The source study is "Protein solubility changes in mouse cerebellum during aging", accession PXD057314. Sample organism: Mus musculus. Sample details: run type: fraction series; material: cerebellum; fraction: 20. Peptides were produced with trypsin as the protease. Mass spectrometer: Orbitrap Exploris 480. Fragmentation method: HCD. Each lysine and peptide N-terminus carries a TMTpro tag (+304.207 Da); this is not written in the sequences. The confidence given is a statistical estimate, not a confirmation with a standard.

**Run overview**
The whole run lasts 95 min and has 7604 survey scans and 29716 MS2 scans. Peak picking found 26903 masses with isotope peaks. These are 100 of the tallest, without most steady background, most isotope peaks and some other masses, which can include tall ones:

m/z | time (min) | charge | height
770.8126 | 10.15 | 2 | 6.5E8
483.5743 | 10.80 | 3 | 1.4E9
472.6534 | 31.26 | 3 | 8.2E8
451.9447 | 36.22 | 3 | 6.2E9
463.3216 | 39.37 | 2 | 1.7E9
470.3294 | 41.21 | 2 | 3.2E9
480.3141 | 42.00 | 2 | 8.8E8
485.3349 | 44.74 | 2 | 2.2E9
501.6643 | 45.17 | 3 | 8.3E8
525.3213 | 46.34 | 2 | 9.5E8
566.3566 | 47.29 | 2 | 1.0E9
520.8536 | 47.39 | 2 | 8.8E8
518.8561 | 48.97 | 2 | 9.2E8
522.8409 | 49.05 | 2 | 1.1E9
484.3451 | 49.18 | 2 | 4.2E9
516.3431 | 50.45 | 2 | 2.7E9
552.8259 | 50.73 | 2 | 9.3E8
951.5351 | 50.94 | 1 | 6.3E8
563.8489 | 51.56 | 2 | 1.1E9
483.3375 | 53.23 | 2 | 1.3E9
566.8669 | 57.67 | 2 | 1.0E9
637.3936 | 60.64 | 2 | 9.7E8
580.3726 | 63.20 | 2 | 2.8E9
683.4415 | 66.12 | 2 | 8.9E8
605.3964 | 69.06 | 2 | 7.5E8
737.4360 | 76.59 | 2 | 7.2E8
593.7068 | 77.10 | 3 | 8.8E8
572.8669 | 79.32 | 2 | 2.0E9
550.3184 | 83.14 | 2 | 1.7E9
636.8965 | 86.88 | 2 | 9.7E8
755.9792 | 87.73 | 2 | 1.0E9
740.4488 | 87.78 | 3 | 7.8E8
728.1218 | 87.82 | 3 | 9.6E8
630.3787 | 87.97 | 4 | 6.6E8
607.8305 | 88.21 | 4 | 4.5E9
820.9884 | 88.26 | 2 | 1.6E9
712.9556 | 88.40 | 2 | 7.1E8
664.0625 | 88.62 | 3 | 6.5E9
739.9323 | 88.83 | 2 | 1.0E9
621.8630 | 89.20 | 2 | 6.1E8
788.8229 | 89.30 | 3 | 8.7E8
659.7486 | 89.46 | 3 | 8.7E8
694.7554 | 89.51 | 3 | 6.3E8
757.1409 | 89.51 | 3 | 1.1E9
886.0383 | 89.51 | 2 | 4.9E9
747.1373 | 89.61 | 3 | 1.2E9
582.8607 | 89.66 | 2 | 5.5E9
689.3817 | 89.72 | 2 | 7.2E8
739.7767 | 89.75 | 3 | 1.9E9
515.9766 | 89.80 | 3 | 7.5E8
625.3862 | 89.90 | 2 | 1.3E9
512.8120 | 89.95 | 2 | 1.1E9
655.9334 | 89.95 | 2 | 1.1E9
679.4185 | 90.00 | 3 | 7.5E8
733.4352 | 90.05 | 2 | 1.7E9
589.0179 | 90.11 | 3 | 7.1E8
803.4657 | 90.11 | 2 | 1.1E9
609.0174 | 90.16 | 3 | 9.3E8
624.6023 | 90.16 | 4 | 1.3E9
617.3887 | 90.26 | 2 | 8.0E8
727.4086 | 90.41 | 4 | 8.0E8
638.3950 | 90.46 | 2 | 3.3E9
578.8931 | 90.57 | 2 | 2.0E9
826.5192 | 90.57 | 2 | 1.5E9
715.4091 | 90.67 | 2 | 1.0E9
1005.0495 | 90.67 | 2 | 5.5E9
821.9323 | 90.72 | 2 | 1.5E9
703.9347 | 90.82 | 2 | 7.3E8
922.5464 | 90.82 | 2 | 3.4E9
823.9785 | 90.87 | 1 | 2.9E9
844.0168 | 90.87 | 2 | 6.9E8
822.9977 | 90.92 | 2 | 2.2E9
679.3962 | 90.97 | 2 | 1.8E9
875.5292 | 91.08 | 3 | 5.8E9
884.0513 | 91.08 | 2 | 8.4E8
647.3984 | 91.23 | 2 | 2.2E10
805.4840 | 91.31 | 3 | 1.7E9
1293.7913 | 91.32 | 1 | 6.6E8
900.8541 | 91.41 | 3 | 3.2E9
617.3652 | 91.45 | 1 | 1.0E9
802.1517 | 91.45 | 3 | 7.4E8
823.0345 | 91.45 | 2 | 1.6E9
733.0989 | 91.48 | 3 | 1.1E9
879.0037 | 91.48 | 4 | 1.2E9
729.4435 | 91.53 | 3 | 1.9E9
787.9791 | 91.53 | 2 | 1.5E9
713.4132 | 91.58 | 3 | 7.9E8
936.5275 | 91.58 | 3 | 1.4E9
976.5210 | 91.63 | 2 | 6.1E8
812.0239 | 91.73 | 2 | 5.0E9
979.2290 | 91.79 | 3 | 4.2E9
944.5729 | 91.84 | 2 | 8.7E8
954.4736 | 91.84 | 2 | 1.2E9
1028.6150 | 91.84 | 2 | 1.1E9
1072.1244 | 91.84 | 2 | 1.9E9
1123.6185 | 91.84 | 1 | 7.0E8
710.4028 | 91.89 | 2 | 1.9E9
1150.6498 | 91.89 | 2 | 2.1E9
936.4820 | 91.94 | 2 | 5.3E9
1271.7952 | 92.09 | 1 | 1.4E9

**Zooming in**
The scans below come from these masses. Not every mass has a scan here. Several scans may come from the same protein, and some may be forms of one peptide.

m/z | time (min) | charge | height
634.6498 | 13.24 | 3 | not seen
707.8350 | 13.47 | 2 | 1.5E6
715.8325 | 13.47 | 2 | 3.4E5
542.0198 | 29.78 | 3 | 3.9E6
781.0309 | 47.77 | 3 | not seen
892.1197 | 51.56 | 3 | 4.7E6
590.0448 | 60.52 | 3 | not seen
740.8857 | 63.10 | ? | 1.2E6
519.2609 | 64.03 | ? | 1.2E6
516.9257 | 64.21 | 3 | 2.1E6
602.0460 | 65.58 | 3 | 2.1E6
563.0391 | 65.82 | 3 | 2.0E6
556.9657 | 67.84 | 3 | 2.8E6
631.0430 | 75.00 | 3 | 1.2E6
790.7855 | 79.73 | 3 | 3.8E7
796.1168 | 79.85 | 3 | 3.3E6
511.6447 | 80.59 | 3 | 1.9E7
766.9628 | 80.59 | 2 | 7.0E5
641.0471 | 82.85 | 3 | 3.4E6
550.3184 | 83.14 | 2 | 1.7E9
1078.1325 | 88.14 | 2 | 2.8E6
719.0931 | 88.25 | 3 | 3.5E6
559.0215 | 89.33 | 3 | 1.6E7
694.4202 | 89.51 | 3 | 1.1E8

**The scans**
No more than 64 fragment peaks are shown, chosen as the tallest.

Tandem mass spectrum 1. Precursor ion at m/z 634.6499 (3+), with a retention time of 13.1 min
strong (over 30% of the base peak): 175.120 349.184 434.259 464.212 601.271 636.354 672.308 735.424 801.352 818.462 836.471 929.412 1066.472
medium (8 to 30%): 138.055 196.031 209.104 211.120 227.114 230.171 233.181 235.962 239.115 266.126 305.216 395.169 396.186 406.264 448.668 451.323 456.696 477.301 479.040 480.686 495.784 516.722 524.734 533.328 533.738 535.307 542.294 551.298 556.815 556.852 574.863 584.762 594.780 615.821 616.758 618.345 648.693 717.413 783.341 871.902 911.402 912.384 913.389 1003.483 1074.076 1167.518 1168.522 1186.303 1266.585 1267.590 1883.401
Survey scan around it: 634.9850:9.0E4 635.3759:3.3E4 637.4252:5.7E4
Explained peaks: 175.120 (y_1+); 349.184 (y_3+); 464.212 (y_4+); 601.271 (y_5+); 672.308 (y_6+); 801.352 (y_7+); 929.412 (y_8+); 1066.472 (y_9+); 533.738 (y_9++); 1167.518 (y_10+); 1266.585 (y_11+); 434.259 (b_1+); 535.307 (b_2+); 636.354 (b_3+); 735.424 (b_4+); 836.471 (b_5+); 551.298 (b_7++); 615.821 (b_8++); 783.341 (y_7-H2O+); 911.402 (y_8-H2O+); 912.384 (y_8-NH3+); 456.696 (y_8-NH3++); 524.734 (y_9-H2O++); 618.345 (b_3-H2O+); 717.413 (b_4-H2O+); 818.462 (b_5-H2O+); 542.294 (b_7-H2O++); 406.264 (a_1+); 209.104 (internal-AH); 211.120 (internal-TH-CO); 239.115 (internal-TH); 266.126 (internal-HQ); 395.169 (internal-HQE); 305.216 (whole tag); 1168.522 (y_10+ M+1); 1267.590 (y_11+ M+1)
Putative peptide: ETTVTHQEAHDSSR (99%)

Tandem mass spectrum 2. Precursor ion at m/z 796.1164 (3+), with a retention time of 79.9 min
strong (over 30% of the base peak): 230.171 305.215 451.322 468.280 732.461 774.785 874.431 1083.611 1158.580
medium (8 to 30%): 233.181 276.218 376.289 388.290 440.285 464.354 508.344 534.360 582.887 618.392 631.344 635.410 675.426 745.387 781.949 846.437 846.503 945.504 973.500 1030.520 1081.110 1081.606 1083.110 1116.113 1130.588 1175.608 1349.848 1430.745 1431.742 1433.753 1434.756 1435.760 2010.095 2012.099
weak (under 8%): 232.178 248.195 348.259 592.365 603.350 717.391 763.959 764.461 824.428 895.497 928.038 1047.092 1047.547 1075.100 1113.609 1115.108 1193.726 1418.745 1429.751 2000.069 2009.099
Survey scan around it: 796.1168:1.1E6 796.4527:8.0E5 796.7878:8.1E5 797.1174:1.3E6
Explained peaks: 451.322 (y_1+); 468.280 (b_1+); 631.344 (b_2+); 745.387 (b_3+); 874.431 (b_4+); 973.500 (b_5+); 1030.520 (b_6+); 1158.580 (b_7+); 534.360 (y_2-CH4SO+); 635.410 (y_3-CH4SO+); 732.461 (y_4-CH4SO+); 1349.848 (y_7-CH4SO+); 440.285 (a_1+); 603.350 (a_2+); 717.391 (a_3+); 846.437 (a_4+); 945.504 (a_5+); 1130.588 (a_7+); 774.785 (p-CH4SO+++); 618.392 (internal-GQK); 305.215 (whole tag)
Putative peptide: YYNEVGQKPTM(ox)K (99%)

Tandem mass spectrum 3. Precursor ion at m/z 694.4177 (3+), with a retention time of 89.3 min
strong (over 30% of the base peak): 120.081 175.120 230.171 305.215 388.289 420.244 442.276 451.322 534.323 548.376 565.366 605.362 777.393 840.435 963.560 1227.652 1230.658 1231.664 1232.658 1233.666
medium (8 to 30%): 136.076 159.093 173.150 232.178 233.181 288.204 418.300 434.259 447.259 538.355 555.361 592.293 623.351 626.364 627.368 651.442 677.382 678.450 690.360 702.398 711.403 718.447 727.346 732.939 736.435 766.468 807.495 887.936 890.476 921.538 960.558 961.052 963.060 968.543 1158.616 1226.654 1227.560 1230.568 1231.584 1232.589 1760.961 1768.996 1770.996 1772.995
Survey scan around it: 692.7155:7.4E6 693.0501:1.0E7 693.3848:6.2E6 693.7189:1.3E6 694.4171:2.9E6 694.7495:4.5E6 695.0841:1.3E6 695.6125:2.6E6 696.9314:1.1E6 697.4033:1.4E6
Explained peaks: 451.322 (y_1+); 565.366 (y_2+); 678.450 (y_3+); 807.495 (y_4+); 921.538 (y_5+); 434.259 (b_1+); 702.398 (b_6++); 120.081 (imm F); 305.215 (whole tag)
Putative peptide: EKFFNEINK (90%)

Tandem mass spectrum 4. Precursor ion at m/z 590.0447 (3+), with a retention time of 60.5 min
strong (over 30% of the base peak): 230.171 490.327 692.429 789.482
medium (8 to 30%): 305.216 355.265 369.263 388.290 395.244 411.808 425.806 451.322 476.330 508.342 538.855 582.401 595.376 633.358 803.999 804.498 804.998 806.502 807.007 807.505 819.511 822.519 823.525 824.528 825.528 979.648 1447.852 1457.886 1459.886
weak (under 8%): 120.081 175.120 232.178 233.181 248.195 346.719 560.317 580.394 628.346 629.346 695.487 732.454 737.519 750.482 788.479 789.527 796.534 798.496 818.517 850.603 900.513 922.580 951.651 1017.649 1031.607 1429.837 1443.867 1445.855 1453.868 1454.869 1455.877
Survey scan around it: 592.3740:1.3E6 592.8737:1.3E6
Explained peaks: 451.322 (y_1+); 508.342 (y_2+); 595.376 (y_3+); 692.429 (y_4+); 346.719 (y_4++); 789.482 (y_5+); 395.244 (y_5++); 1031.607 (y_7+); 737.519 (b_1+); 369.263 (b_1++); 850.603 (b_2+); 425.806 (b_2++); 979.648 (b_3+); 490.327 (b_3++); 538.855 (b_4++); 900.513 (y_6-H2O+); 951.651 (a_3+); 305.216 (whole tag)
Putative peptide: KLEPPSGK (99%)

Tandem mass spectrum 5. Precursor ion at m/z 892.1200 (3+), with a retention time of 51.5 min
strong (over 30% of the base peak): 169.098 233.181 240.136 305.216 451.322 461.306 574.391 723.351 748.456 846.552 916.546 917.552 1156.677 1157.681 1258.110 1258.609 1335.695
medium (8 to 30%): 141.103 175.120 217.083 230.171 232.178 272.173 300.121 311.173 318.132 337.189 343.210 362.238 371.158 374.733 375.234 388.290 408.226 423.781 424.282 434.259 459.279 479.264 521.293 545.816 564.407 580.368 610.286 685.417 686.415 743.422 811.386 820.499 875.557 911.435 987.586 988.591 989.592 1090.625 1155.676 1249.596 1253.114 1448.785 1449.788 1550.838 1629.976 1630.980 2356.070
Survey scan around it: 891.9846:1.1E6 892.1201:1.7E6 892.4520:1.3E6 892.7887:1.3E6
Explained peaks: 175.120 (y_1+); 272.173 (y_2+); 343.210 (y_3+); 846.552 (y_5+); 423.781 (y_5++); 1090.625 (y_7+); 545.816 (y_7++); 434.259 (b_1+); 521.293 (b_2+); 723.351 (b_4+); 911.435 (b_6+); 305.216 (whole tag)
Putative peptide: ESSDSTNTTIEDEDAKAPR (90%)

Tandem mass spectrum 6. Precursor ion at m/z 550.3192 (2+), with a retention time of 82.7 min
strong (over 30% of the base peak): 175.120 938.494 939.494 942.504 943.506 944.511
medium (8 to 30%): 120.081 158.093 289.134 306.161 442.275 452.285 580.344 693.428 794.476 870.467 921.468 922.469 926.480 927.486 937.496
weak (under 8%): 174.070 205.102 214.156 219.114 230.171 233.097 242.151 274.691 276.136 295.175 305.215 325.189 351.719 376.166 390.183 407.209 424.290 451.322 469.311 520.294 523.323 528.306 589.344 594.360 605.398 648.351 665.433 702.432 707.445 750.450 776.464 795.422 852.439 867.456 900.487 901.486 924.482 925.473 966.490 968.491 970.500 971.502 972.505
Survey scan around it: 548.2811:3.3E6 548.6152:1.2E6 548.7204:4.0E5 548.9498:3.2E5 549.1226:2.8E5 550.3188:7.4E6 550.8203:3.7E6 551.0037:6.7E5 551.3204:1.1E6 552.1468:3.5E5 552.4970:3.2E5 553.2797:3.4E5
Explained peaks: 175.120 (y_1+); 306.161 (y_2+); 648.351 (y_6+); 452.285 (b_1+); 523.323 (b_2+); 594.360 (b_3+); 707.445 (b_4+); 794.476 (b_5+); 158.093 (y_1-NH3+); 289.134 (y_2-NH3+); 376.166 (y_3-NH3+); 776.464 (b_5-H2O+); 424.290 (a_1+); 120.081 (imm F); 305.215 (whole tag)
Putative peptide: FAAISMR (45%); or AFAISMR (30%); or other (25%)
The order of two neighbouring residues is in doubt.

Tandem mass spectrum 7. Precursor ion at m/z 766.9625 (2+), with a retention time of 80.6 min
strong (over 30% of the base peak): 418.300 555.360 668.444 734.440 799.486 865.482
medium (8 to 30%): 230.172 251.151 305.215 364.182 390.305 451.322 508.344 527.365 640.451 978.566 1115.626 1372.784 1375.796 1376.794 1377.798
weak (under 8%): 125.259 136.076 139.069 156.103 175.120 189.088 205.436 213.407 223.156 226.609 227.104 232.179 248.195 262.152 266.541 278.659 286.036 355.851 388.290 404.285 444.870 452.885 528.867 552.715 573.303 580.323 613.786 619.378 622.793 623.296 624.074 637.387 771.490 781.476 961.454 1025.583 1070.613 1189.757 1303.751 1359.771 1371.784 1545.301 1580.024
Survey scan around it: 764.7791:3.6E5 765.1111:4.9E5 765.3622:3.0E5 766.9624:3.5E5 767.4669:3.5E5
Explained peaks: 451.322 (y_1+); 508.344 (y_2+); 637.387 (y_3+); 734.440 (y_4+); 865.482 (y_5+); 978.566 (y_6+); 1115.626 (y_7+); 418.300 (b_1+); 555.360 (b_2+); 668.444 (b_3+); 799.486 (b_4+); 1025.583 (b_6+); 619.378 (y_3-H2O+); 781.476 (b_4-H2O+); 390.305 (a_1+); 527.365 (a_2+); 640.451 (a_3+); 771.490 (a_4+); 223.156 (internal-HL-CO); 227.104 (internal-PE); 251.151 (internal-HL); 305.215 (whole tag)
Putative peptide: LHLMPEGK (99%)

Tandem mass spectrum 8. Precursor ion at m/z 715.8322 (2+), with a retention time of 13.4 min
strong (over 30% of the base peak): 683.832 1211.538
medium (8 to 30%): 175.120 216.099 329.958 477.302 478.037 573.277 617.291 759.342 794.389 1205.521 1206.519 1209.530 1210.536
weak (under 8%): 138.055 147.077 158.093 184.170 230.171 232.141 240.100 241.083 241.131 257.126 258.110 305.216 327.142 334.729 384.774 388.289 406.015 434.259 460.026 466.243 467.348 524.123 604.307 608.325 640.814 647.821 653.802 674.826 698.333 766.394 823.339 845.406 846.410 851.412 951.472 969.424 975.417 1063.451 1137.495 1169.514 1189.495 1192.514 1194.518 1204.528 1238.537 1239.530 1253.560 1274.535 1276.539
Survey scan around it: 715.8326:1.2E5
Explained peaks: 175.120 (y_1+); 823.339 (y_8+); 608.325 (b_3+); 794.389 (b_5+); 851.412 (b_6+); 158.093 (y_1-NH3+); 573.277 (y_6-CH4SO+); 759.342 (y_8-CH4SO+); 975.417 (y_10-CH4SO+); 1238.537 (b_10-H2O+); 766.394 (a_5+); 683.832 (p-CH4SO++); 305.216 (whole tag)
Putative peptide: SSEGEGGNSM(ox)R (90%)

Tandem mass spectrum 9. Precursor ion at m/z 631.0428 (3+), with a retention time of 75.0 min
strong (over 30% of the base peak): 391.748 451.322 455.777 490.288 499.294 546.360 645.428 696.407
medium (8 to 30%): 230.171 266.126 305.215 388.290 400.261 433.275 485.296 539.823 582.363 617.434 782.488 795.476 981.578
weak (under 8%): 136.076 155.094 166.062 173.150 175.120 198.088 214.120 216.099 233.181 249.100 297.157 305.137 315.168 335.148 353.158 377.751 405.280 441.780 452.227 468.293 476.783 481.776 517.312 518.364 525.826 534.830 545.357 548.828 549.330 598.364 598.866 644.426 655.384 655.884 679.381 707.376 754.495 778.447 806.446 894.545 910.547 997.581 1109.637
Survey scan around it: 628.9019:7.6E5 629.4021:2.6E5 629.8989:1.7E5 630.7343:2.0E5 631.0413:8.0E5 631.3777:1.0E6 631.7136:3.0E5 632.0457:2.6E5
Explained peaks: 451.322 (y_1+); 582.363 (y_2+); 696.407 (y_3+); 795.476 (y_4+); 894.545 (y_5+); 981.578 (y_6+); 1109.637 (y_7+); 433.275 (b_1+); 546.360 (b_2+); 645.428 (b_3+); 782.488 (b_4+); 391.748 (b_4++); 910.547 (b_5+); 455.777 (b_5++); 997.581 (b_6+); 499.294 (b_6++); 548.828 (b_7++); 598.364 (b_8++); 655.384 (b_9++); 679.381 (y_3-NH3+); 778.447 (y_4-NH3+); 490.288 (b_6-H2O++); 539.823 (b_7-H2O++); 405.280 (a_1+); 518.364 (a_2+); 617.434 (a_3+); 754.495 (a_4+); 198.088 (internal-QS-H2O); 214.120 (internal-VN); 216.099 (internal-QS); 266.126 (internal-HQ); 297.157 (internal-QSV-H2O); 315.168 (internal-QSV); 335.148 (internal-HQS-H2O); 353.158 (internal-HQS); 452.227 (internal-VHQS); 305.215 (whole tag); 598.866 (b_8++ M+1); 655.884 (b_9++ M+1)
Putative peptide: QLVHQSVVNMK (99%)

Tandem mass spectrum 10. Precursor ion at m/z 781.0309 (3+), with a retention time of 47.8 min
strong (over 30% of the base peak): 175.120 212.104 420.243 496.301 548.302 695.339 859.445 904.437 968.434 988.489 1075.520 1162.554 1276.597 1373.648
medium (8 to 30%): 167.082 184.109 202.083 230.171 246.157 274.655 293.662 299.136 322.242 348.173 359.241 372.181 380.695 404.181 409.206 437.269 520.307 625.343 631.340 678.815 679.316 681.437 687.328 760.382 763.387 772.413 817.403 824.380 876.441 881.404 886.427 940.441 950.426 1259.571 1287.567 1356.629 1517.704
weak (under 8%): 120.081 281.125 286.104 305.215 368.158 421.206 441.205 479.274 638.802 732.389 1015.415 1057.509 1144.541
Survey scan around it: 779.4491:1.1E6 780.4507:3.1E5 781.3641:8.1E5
Explained peaks: 175.120 (y_1+); 246.157 (y_2+); 359.241 (y_3+); 496.301 (y_4+); 625.343 (y_5+); 772.413 (y_6+); 859.445 (y_7+); 988.489 (y_8+); 1075.520 (y_9+); 1162.554 (y_10+); 1276.597 (y_11+); 638.802 (y_11++); 1373.648 (y_12+); 687.328 (y_12++); 1517.704 (y_14+); 420.243 (b_1+); 548.302 (b_2+); 695.339 (b_3+); 824.380 (b_4+); 881.404 (b_5+); 968.434 (b_6+); 479.274 (y_4-NH3+); 1057.509 (y_9-H2O+); 1144.541 (y_10-H2O+); 1259.571 (y_11-NH3+); 1356.629 (y_12-NH3+); 678.815 (y_12-NH3++); 631.340 (b_3-CH4SO+); 760.382 (b_4-CH4SO+); 817.403 (b_5-CH4SO+); 904.437 (b_6-CH4SO+); 950.426 (b_6-H2O+); 520.307 (a_2+); 940.441 (a_6+); 184.109 (internal-PN-CO); 202.083 (internal-NS); 212.104 (internal-PN); 281.125 (internal-SPN-H2O); 299.136 (internal-SPN); 120.081 (imm F); 305.215 (whole tag); 679.316 (y_12-NH3++ M+1)
Putative peptide: DQM(ox)EGSPNSSESFEHIAR (99%)

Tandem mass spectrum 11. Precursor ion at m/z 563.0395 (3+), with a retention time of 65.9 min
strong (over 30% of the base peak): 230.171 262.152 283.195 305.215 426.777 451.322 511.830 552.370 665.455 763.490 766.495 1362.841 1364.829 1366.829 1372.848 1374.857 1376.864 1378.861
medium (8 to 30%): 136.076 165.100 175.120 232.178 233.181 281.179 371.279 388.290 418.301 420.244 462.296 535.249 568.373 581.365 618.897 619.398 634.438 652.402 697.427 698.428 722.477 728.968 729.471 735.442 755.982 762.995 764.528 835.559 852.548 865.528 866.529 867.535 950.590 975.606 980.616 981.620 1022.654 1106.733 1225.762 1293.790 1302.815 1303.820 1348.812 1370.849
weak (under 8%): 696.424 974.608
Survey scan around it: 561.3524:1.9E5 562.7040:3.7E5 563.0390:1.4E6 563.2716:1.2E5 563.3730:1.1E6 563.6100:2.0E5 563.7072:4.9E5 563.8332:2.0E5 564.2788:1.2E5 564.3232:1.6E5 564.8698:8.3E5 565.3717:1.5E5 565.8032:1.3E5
Explained peaks: 451.322 (y_1+); 552.370 (y_2+); 665.455 (y_3+); 764.528 (y_4+); 835.559 (y_5+); 950.590 (y_6+); 852.548 (b_2+); 426.777 (b_2++); 462.296 (b_3++); 1022.654 (b_4+); 511.830 (b_4++); 568.373 (b_5++); 618.897 (b_6++); 305.215 (whole tag); 619.398 (b_6++ M+1)
Putative peptide: KDAVLTK (99%)

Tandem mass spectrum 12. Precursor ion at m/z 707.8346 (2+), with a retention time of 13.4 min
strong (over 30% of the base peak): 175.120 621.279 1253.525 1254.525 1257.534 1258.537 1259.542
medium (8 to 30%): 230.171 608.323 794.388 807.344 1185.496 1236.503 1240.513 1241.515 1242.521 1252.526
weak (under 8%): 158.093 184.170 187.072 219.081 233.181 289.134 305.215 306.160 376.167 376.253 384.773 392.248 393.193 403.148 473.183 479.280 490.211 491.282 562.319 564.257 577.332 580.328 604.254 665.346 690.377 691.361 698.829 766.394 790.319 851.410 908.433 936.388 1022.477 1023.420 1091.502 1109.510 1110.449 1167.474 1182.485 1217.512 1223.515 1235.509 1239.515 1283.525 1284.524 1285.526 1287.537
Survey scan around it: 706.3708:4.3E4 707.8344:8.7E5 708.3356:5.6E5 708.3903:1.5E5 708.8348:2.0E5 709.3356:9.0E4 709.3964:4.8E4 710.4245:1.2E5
Compared with scan 8, the neutral mass is about 16.00 Da lighter. The peaks in common include scan 8's b_3+, b_5+, b_6+ and y_1+. Moved by the same mass: that scan's y_8+ to 807.344.
Explained peaks: 175.120 (y_1+); 306.160 (y_2+); 393.193 (y_3+); 564.257 (y_5+); 621.279 (y_6+); 807.344 (y_8+); 936.388 (y_9+); 1023.420 (y_10+); 392.248 (b_1+); 479.280 (b_2+); 608.323 (b_3+); 665.346 (b_4+); 794.388 (b_5+); 851.410 (b_6+); 908.433 (b_7+); 1022.477 (b_8+); 1109.510 (b_9+); 158.093 (y_1-NH3+); 289.134 (y_2-NH3+); 376.167 (y_3-NH3+); 490.211 (y_4-NH3+); 604.254 (y_6-NH3+); 790.319 (y_8-NH3+); 1091.502 (b_9-H2O+); 1223.515 (b_10-NH3+); 580.328 (a_3+); 766.394 (a_5+); 698.829 (p-H2O++); 403.148 (internal-SEGE); 305.215 (whole tag)
Putative peptide: SSEGEGGNSMR (99%)

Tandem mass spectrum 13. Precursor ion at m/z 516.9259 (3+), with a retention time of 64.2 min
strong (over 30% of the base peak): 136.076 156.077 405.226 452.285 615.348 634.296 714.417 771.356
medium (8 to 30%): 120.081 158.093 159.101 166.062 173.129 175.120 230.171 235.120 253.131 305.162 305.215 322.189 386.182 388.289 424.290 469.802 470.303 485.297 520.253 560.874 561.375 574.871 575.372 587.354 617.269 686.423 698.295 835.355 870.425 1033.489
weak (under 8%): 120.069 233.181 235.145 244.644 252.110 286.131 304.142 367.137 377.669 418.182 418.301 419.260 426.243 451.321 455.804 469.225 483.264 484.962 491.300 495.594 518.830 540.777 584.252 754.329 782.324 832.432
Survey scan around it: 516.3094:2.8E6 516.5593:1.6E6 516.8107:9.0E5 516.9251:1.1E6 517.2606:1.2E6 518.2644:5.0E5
Explained peaks: 175.120 (y_1+); 322.189 (y_2+); 469.225 (y_3+); 584.252 (y_4+); 698.295 (y_5+); 835.355 (y_6+); 418.182 (y_6++); 452.285 (b_1+); 615.348 (b_2+); 714.417 (b_3+); 426.243 (b_4++); 483.264 (b_5++); 540.777 (b_6++); 158.093 (y_1-NH3+); 305.162 (y_2-NH3+); 405.226 (y_3-CH4SO+); 520.253 (y_4-CH4SO+); 634.296 (y_5-CH4SO+); 771.356 (y_6-CH4SO+); 386.182 (y_6-CH4SO++); 870.425 (y_7-CH4SO+); 1033.489 (y_8-CH4SO+); 424.290 (a_1+); 587.354 (a_2+); 686.423 (a_3+); 495.594 (p-CH4SO+++); 252.110 (internal-HN); 367.137 (internal-HND); 120.081 (imm F); 136.076 (imm Y); 305.215 (whole tag)
Putative peptide: FYVHNDM(ox)FR (99%)

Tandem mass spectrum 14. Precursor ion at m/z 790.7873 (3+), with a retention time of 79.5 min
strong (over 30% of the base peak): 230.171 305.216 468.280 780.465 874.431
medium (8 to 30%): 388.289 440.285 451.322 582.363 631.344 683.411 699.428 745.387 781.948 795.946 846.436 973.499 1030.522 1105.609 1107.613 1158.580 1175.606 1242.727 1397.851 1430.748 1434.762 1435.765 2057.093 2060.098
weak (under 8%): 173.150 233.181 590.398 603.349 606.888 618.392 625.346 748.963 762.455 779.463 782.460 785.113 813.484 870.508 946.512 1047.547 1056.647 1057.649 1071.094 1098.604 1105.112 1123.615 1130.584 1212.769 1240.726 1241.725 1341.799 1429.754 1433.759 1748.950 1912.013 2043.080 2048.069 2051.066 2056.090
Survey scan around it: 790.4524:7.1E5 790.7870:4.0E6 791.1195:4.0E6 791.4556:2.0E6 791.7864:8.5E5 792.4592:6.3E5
Against scan 2, the neutral mass is about 15.99 Da lighter. The peaks in common include that scan's b_1+, b_2+, b_3+, b_4+, b_5+, b_6+, b_7+ and y_1+.
Explained peaks: 451.322 (y_1+); 582.363 (y_2+); 683.411 (y_3+); 780.465 (y_4+); 1212.769 (y_5+); 606.888 (y_5++); 1397.851 (y_7+); 699.428 (y_7++); 748.963 (y_8++); 813.484 (y_9++); 870.508 (y_10++); 468.280 (b_1+); 631.344 (b_2+); 745.387 (b_3+); 874.431 (b_4+); 973.499 (b_5+); 1030.522 (b_6+); 1158.580 (b_7+); 795.946 (b_8++); 762.455 (y_4-H2O+); 440.285 (a_1+); 603.349 (a_2+); 846.436 (a_4+); 1130.584 (a_7+); 785.113 (p-NH3+++); 618.392 (internal-GQK); 305.216 (whole tag)
Putative peptide: YYNEVGQKPTMK (99%)

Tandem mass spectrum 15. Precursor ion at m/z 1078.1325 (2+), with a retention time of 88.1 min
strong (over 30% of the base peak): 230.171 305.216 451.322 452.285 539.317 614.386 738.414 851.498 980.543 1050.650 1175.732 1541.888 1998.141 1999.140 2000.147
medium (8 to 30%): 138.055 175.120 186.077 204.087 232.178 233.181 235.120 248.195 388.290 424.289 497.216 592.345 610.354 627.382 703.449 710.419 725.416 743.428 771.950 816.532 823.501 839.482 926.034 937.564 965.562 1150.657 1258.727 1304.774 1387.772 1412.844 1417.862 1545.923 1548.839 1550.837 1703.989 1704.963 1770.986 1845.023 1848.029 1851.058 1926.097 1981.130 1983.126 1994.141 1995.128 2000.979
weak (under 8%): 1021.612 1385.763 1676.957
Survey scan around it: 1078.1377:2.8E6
Explained peaks: 451.322 (y_1+); 614.386 (y_2+); 743.428 (y_3+); 1175.732 (y_4+); 1304.774 (y_5+); 1417.862 (y_6+); 1545.923 (y_7+); 1703.989 (y_9+); 452.285 (b_1+); 539.317 (b_2+); 610.354 (b_3+); 738.414 (b_4+); 851.498 (b_5+); 980.543 (b_6+); 1412.844 (b_7+); 1541.888 (b_8+); 1704.963 (b_9+); 725.416 (y_3-H2O+); 592.345 (b_3-H2O+); 424.289 (a_1+); 710.419 (a_4+); 823.501 (a_5+); 1676.957 (a_9+); 305.216 (whole tag)
Putative peptide: FSAQLEKEYK (90%)

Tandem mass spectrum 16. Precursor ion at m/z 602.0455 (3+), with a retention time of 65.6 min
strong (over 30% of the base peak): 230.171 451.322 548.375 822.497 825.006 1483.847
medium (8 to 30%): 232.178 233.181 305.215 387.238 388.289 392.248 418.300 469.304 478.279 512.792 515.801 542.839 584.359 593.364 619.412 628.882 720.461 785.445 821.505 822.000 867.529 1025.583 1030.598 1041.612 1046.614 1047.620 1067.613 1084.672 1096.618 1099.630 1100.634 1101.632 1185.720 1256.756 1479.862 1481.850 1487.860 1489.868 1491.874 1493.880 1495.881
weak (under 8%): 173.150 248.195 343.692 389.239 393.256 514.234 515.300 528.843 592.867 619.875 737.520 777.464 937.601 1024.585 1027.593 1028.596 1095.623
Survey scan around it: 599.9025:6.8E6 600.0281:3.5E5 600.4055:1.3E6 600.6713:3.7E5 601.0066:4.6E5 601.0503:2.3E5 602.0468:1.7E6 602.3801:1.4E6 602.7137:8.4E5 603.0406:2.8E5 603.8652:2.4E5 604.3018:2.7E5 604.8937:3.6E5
Explained peaks: 451.322 (y_1+); 548.375 (y_2+); 619.412 (y_3+); 720.461 (y_4+); 867.529 (y_5+); 1067.613 (y_7+); 737.520 (b_1+); 937.601 (b_3+); 469.304 (b_3++); 1084.672 (b_4+); 542.839 (b_4++); 1185.720 (b_5+); 593.364 (b_5++); 1256.756 (b_6+); 628.882 (b_6++); 584.359 (b_5-H2O++); 619.875 (b_6-H2O++); 305.215 (whole tag)
Putative peptide: KAEFTAPK (99%)

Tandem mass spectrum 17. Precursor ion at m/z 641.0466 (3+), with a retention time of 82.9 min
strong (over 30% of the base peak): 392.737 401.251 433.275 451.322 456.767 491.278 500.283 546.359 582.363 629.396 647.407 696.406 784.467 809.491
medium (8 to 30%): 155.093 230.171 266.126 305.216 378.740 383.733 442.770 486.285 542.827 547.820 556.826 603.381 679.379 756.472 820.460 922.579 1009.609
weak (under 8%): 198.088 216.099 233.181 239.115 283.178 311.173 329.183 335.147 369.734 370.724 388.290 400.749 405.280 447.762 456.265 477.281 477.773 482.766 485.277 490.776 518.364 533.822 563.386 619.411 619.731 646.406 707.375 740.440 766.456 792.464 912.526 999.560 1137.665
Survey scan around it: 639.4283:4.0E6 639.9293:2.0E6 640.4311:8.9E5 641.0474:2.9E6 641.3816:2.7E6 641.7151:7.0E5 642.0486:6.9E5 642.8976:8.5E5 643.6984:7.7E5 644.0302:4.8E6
Explained peaks: 451.322 (y_1+); 582.363 (y_2+); 696.406 (y_3+); 809.491 (y_4+); 922.579 (y_5+); 1009.609 (y_6+); 1137.665 (y_7+); 433.275 (b_1+); 546.359 (b_2+); 647.407 (b_3+); 784.467 (b_4+); 392.737 (b_4++); 912.526 (b_5+); 456.767 (b_5++); 999.560 (b_6+); 500.283 (b_6++); 556.826 (b_7++); 679.379 (y_3-NH3+); 792.464 (y_4-NH3+); 629.396 (b_3-H2O+); 766.456 (b_4-H2O+); 383.733 (b_4-H2O++); 447.762 (b_5-H2O++); 491.278 (b_6-H2O++); 547.820 (b_7-H2O++); 405.280 (a_1+); 518.364 (a_2+); 619.411 (a_3+); 756.472 (a_4+); 198.088 (internal-QS-H2O); 216.099 (internal-QS); 239.115 (internal-TH); 266.126 (internal-HQ); 311.173 (internal-QSI-H2O); 329.183 (internal-QSI); 305.216 (whole tag)
Putative peptide: QLTHQSIINMK (99%)

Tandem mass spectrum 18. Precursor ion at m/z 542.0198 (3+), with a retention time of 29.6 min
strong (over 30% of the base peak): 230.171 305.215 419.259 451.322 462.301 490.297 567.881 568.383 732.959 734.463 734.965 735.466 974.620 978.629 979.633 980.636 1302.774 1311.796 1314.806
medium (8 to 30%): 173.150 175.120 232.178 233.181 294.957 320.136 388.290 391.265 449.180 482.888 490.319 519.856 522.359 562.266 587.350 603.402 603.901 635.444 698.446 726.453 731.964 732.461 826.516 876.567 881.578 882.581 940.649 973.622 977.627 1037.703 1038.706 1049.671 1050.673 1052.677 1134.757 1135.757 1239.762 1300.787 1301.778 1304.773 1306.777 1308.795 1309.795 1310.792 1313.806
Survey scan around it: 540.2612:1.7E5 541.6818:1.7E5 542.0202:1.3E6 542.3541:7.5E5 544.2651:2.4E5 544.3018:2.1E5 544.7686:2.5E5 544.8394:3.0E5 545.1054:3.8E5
Explained peaks: 451.322 (y_1+); 940.649 (y_3+); 1037.703 (y_4+); 1134.757 (y_5+); 567.881 (y_5++); 603.402 (y_6++); 419.259 (b_1+); 490.297 (b_2+); 587.350 (b_3+); 391.265 (a_1+); 462.301 (a_2+); 305.215 (whole tag); 603.901 (y_6++ M+1); 1038.706 (y_4+ M+1); 1135.757 (y_5+ M+1)
Putative peptide: NAPPGKK (98%)

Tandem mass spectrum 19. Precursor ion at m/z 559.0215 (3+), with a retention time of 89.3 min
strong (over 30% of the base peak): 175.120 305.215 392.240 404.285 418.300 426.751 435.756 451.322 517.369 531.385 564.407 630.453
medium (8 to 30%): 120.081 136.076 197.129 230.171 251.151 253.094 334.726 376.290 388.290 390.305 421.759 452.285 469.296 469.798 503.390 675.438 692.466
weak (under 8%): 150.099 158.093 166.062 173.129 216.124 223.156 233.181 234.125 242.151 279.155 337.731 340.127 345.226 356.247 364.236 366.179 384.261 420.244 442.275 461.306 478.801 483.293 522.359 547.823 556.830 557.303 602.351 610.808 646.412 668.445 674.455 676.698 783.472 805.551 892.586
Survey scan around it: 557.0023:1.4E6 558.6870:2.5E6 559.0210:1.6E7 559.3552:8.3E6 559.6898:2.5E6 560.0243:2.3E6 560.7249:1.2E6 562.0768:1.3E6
Explained peaks: 451.322 (y_1+); 564.407 (y_2+); 692.466 (y_3+); 805.551 (y_4+); 892.586 (y_5+); 418.300 (b_1+); 531.385 (b_2+); 668.445 (b_3+); 334.726 (b_3++); 783.472 (b_4+); 392.240 (b_4++); 435.756 (b_5++); 674.455 (y_3-H2O+); 675.438 (y_3-NH3+); 426.751 (b_5-H2O++); 483.293 (b_6-H2O++); 390.305 (a_1+); 503.390 (a_2+); 223.156 (internal-IH-CO); 242.151 (internal-LQ); 251.151 (internal-IH); 253.094 (internal-HD); 340.127 (internal-HDS); 366.179 (internal-IHD); 305.215 (whole tag)
Putative peptide: IIHDSLQLK (99%)

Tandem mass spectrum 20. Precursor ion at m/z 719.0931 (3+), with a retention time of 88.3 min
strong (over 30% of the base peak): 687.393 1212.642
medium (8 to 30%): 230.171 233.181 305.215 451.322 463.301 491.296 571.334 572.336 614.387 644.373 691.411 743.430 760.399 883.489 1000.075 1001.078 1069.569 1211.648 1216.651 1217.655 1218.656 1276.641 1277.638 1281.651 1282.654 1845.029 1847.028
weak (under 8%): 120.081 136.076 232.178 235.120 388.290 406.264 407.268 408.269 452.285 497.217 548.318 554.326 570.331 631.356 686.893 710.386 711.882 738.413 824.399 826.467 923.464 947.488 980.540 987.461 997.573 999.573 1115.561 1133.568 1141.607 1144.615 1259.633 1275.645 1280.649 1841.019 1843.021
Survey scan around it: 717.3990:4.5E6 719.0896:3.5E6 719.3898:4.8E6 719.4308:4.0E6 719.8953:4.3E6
Same neutral mass as scan 15, at another charge and at about the same time. The peaks in common include that scan's b_1+, b_4+, b_6+, y_1+, y_2+ and y_3+.
Explained peaks: 451.322 (y_1+); 614.387 (y_2+); 743.430 (y_3+); 452.285 (b_1+); 738.413 (b_4+); 980.540 (b_6+); 644.373 (y_5-NH3++); 120.081 (imm F); 136.076 (imm Y); 305.215 (whole tag)
Putative peptide: FSAQLEKEYK (90%)

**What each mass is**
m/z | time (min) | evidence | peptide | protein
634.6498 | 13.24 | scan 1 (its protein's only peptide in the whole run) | ETTVTHQEAHDSSR | Hax1 (rests on one peptide)
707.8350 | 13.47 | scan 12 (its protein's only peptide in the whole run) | SSEGEGGNSMR | Mpp1 (rests on one peptide)
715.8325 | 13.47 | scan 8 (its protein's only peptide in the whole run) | SSEGEGGNSM(ox)R | Mpp1 (rests on one peptide)
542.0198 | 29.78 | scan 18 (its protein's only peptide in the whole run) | NAPPGKK | Pip4p1 (rests on one peptide)
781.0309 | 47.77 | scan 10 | DQM(ox)EGSPNSSESFEHIAR | Prrc2c
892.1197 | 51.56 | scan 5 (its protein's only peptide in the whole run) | ESSDSTNTTIEDEDAKAPR | Camk2b (rests on one peptide)
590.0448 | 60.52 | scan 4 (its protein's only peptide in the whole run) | KLEPPSGK | Bcar3 (rests on one peptide)
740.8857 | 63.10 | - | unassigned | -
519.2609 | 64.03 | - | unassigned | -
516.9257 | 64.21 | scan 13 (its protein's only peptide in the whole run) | FYVHNDM(ox)FR | G3bp2 (rests on one peptide)
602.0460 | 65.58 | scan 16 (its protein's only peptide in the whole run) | KAEFTAPK | Snapc1 (rests on one peptide)
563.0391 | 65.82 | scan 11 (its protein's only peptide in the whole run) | KDAVLTK | Rnf40 (or a close relative) (rests on one peptide)
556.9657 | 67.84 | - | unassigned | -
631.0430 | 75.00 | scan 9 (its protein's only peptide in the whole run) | QLVHQSVVNMK | Cdk12 (rests on one peptide)
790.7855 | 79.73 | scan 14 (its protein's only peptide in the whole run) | YYNEVGQKPTMK | Fech (rests on one peptide)
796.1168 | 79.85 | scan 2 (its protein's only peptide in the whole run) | YYNEVGQKPTM(ox)K | Fech (rests on one peptide)
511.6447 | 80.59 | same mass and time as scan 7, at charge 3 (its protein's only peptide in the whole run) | LHLMPEGK | Bphl (rests on one peptide)
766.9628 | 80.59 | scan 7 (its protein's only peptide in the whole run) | LHLMPEGK | Bphl (rests on one peptide)
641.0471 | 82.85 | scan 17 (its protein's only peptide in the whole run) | QLTHQSIINMK | Cdk13 (rests on one peptide)
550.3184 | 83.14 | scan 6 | FAAISMR (only a guess) | -
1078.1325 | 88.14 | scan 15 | FSAQLEKEYK | Pygb
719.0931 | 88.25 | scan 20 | FSAQLEKEYK | Pygb
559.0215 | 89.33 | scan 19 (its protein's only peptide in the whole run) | IIHDSLQLK | Mettl16 (rests on one peptide)
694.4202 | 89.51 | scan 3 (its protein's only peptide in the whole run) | EKFFNEINK | Syt2 (rests on one peptide)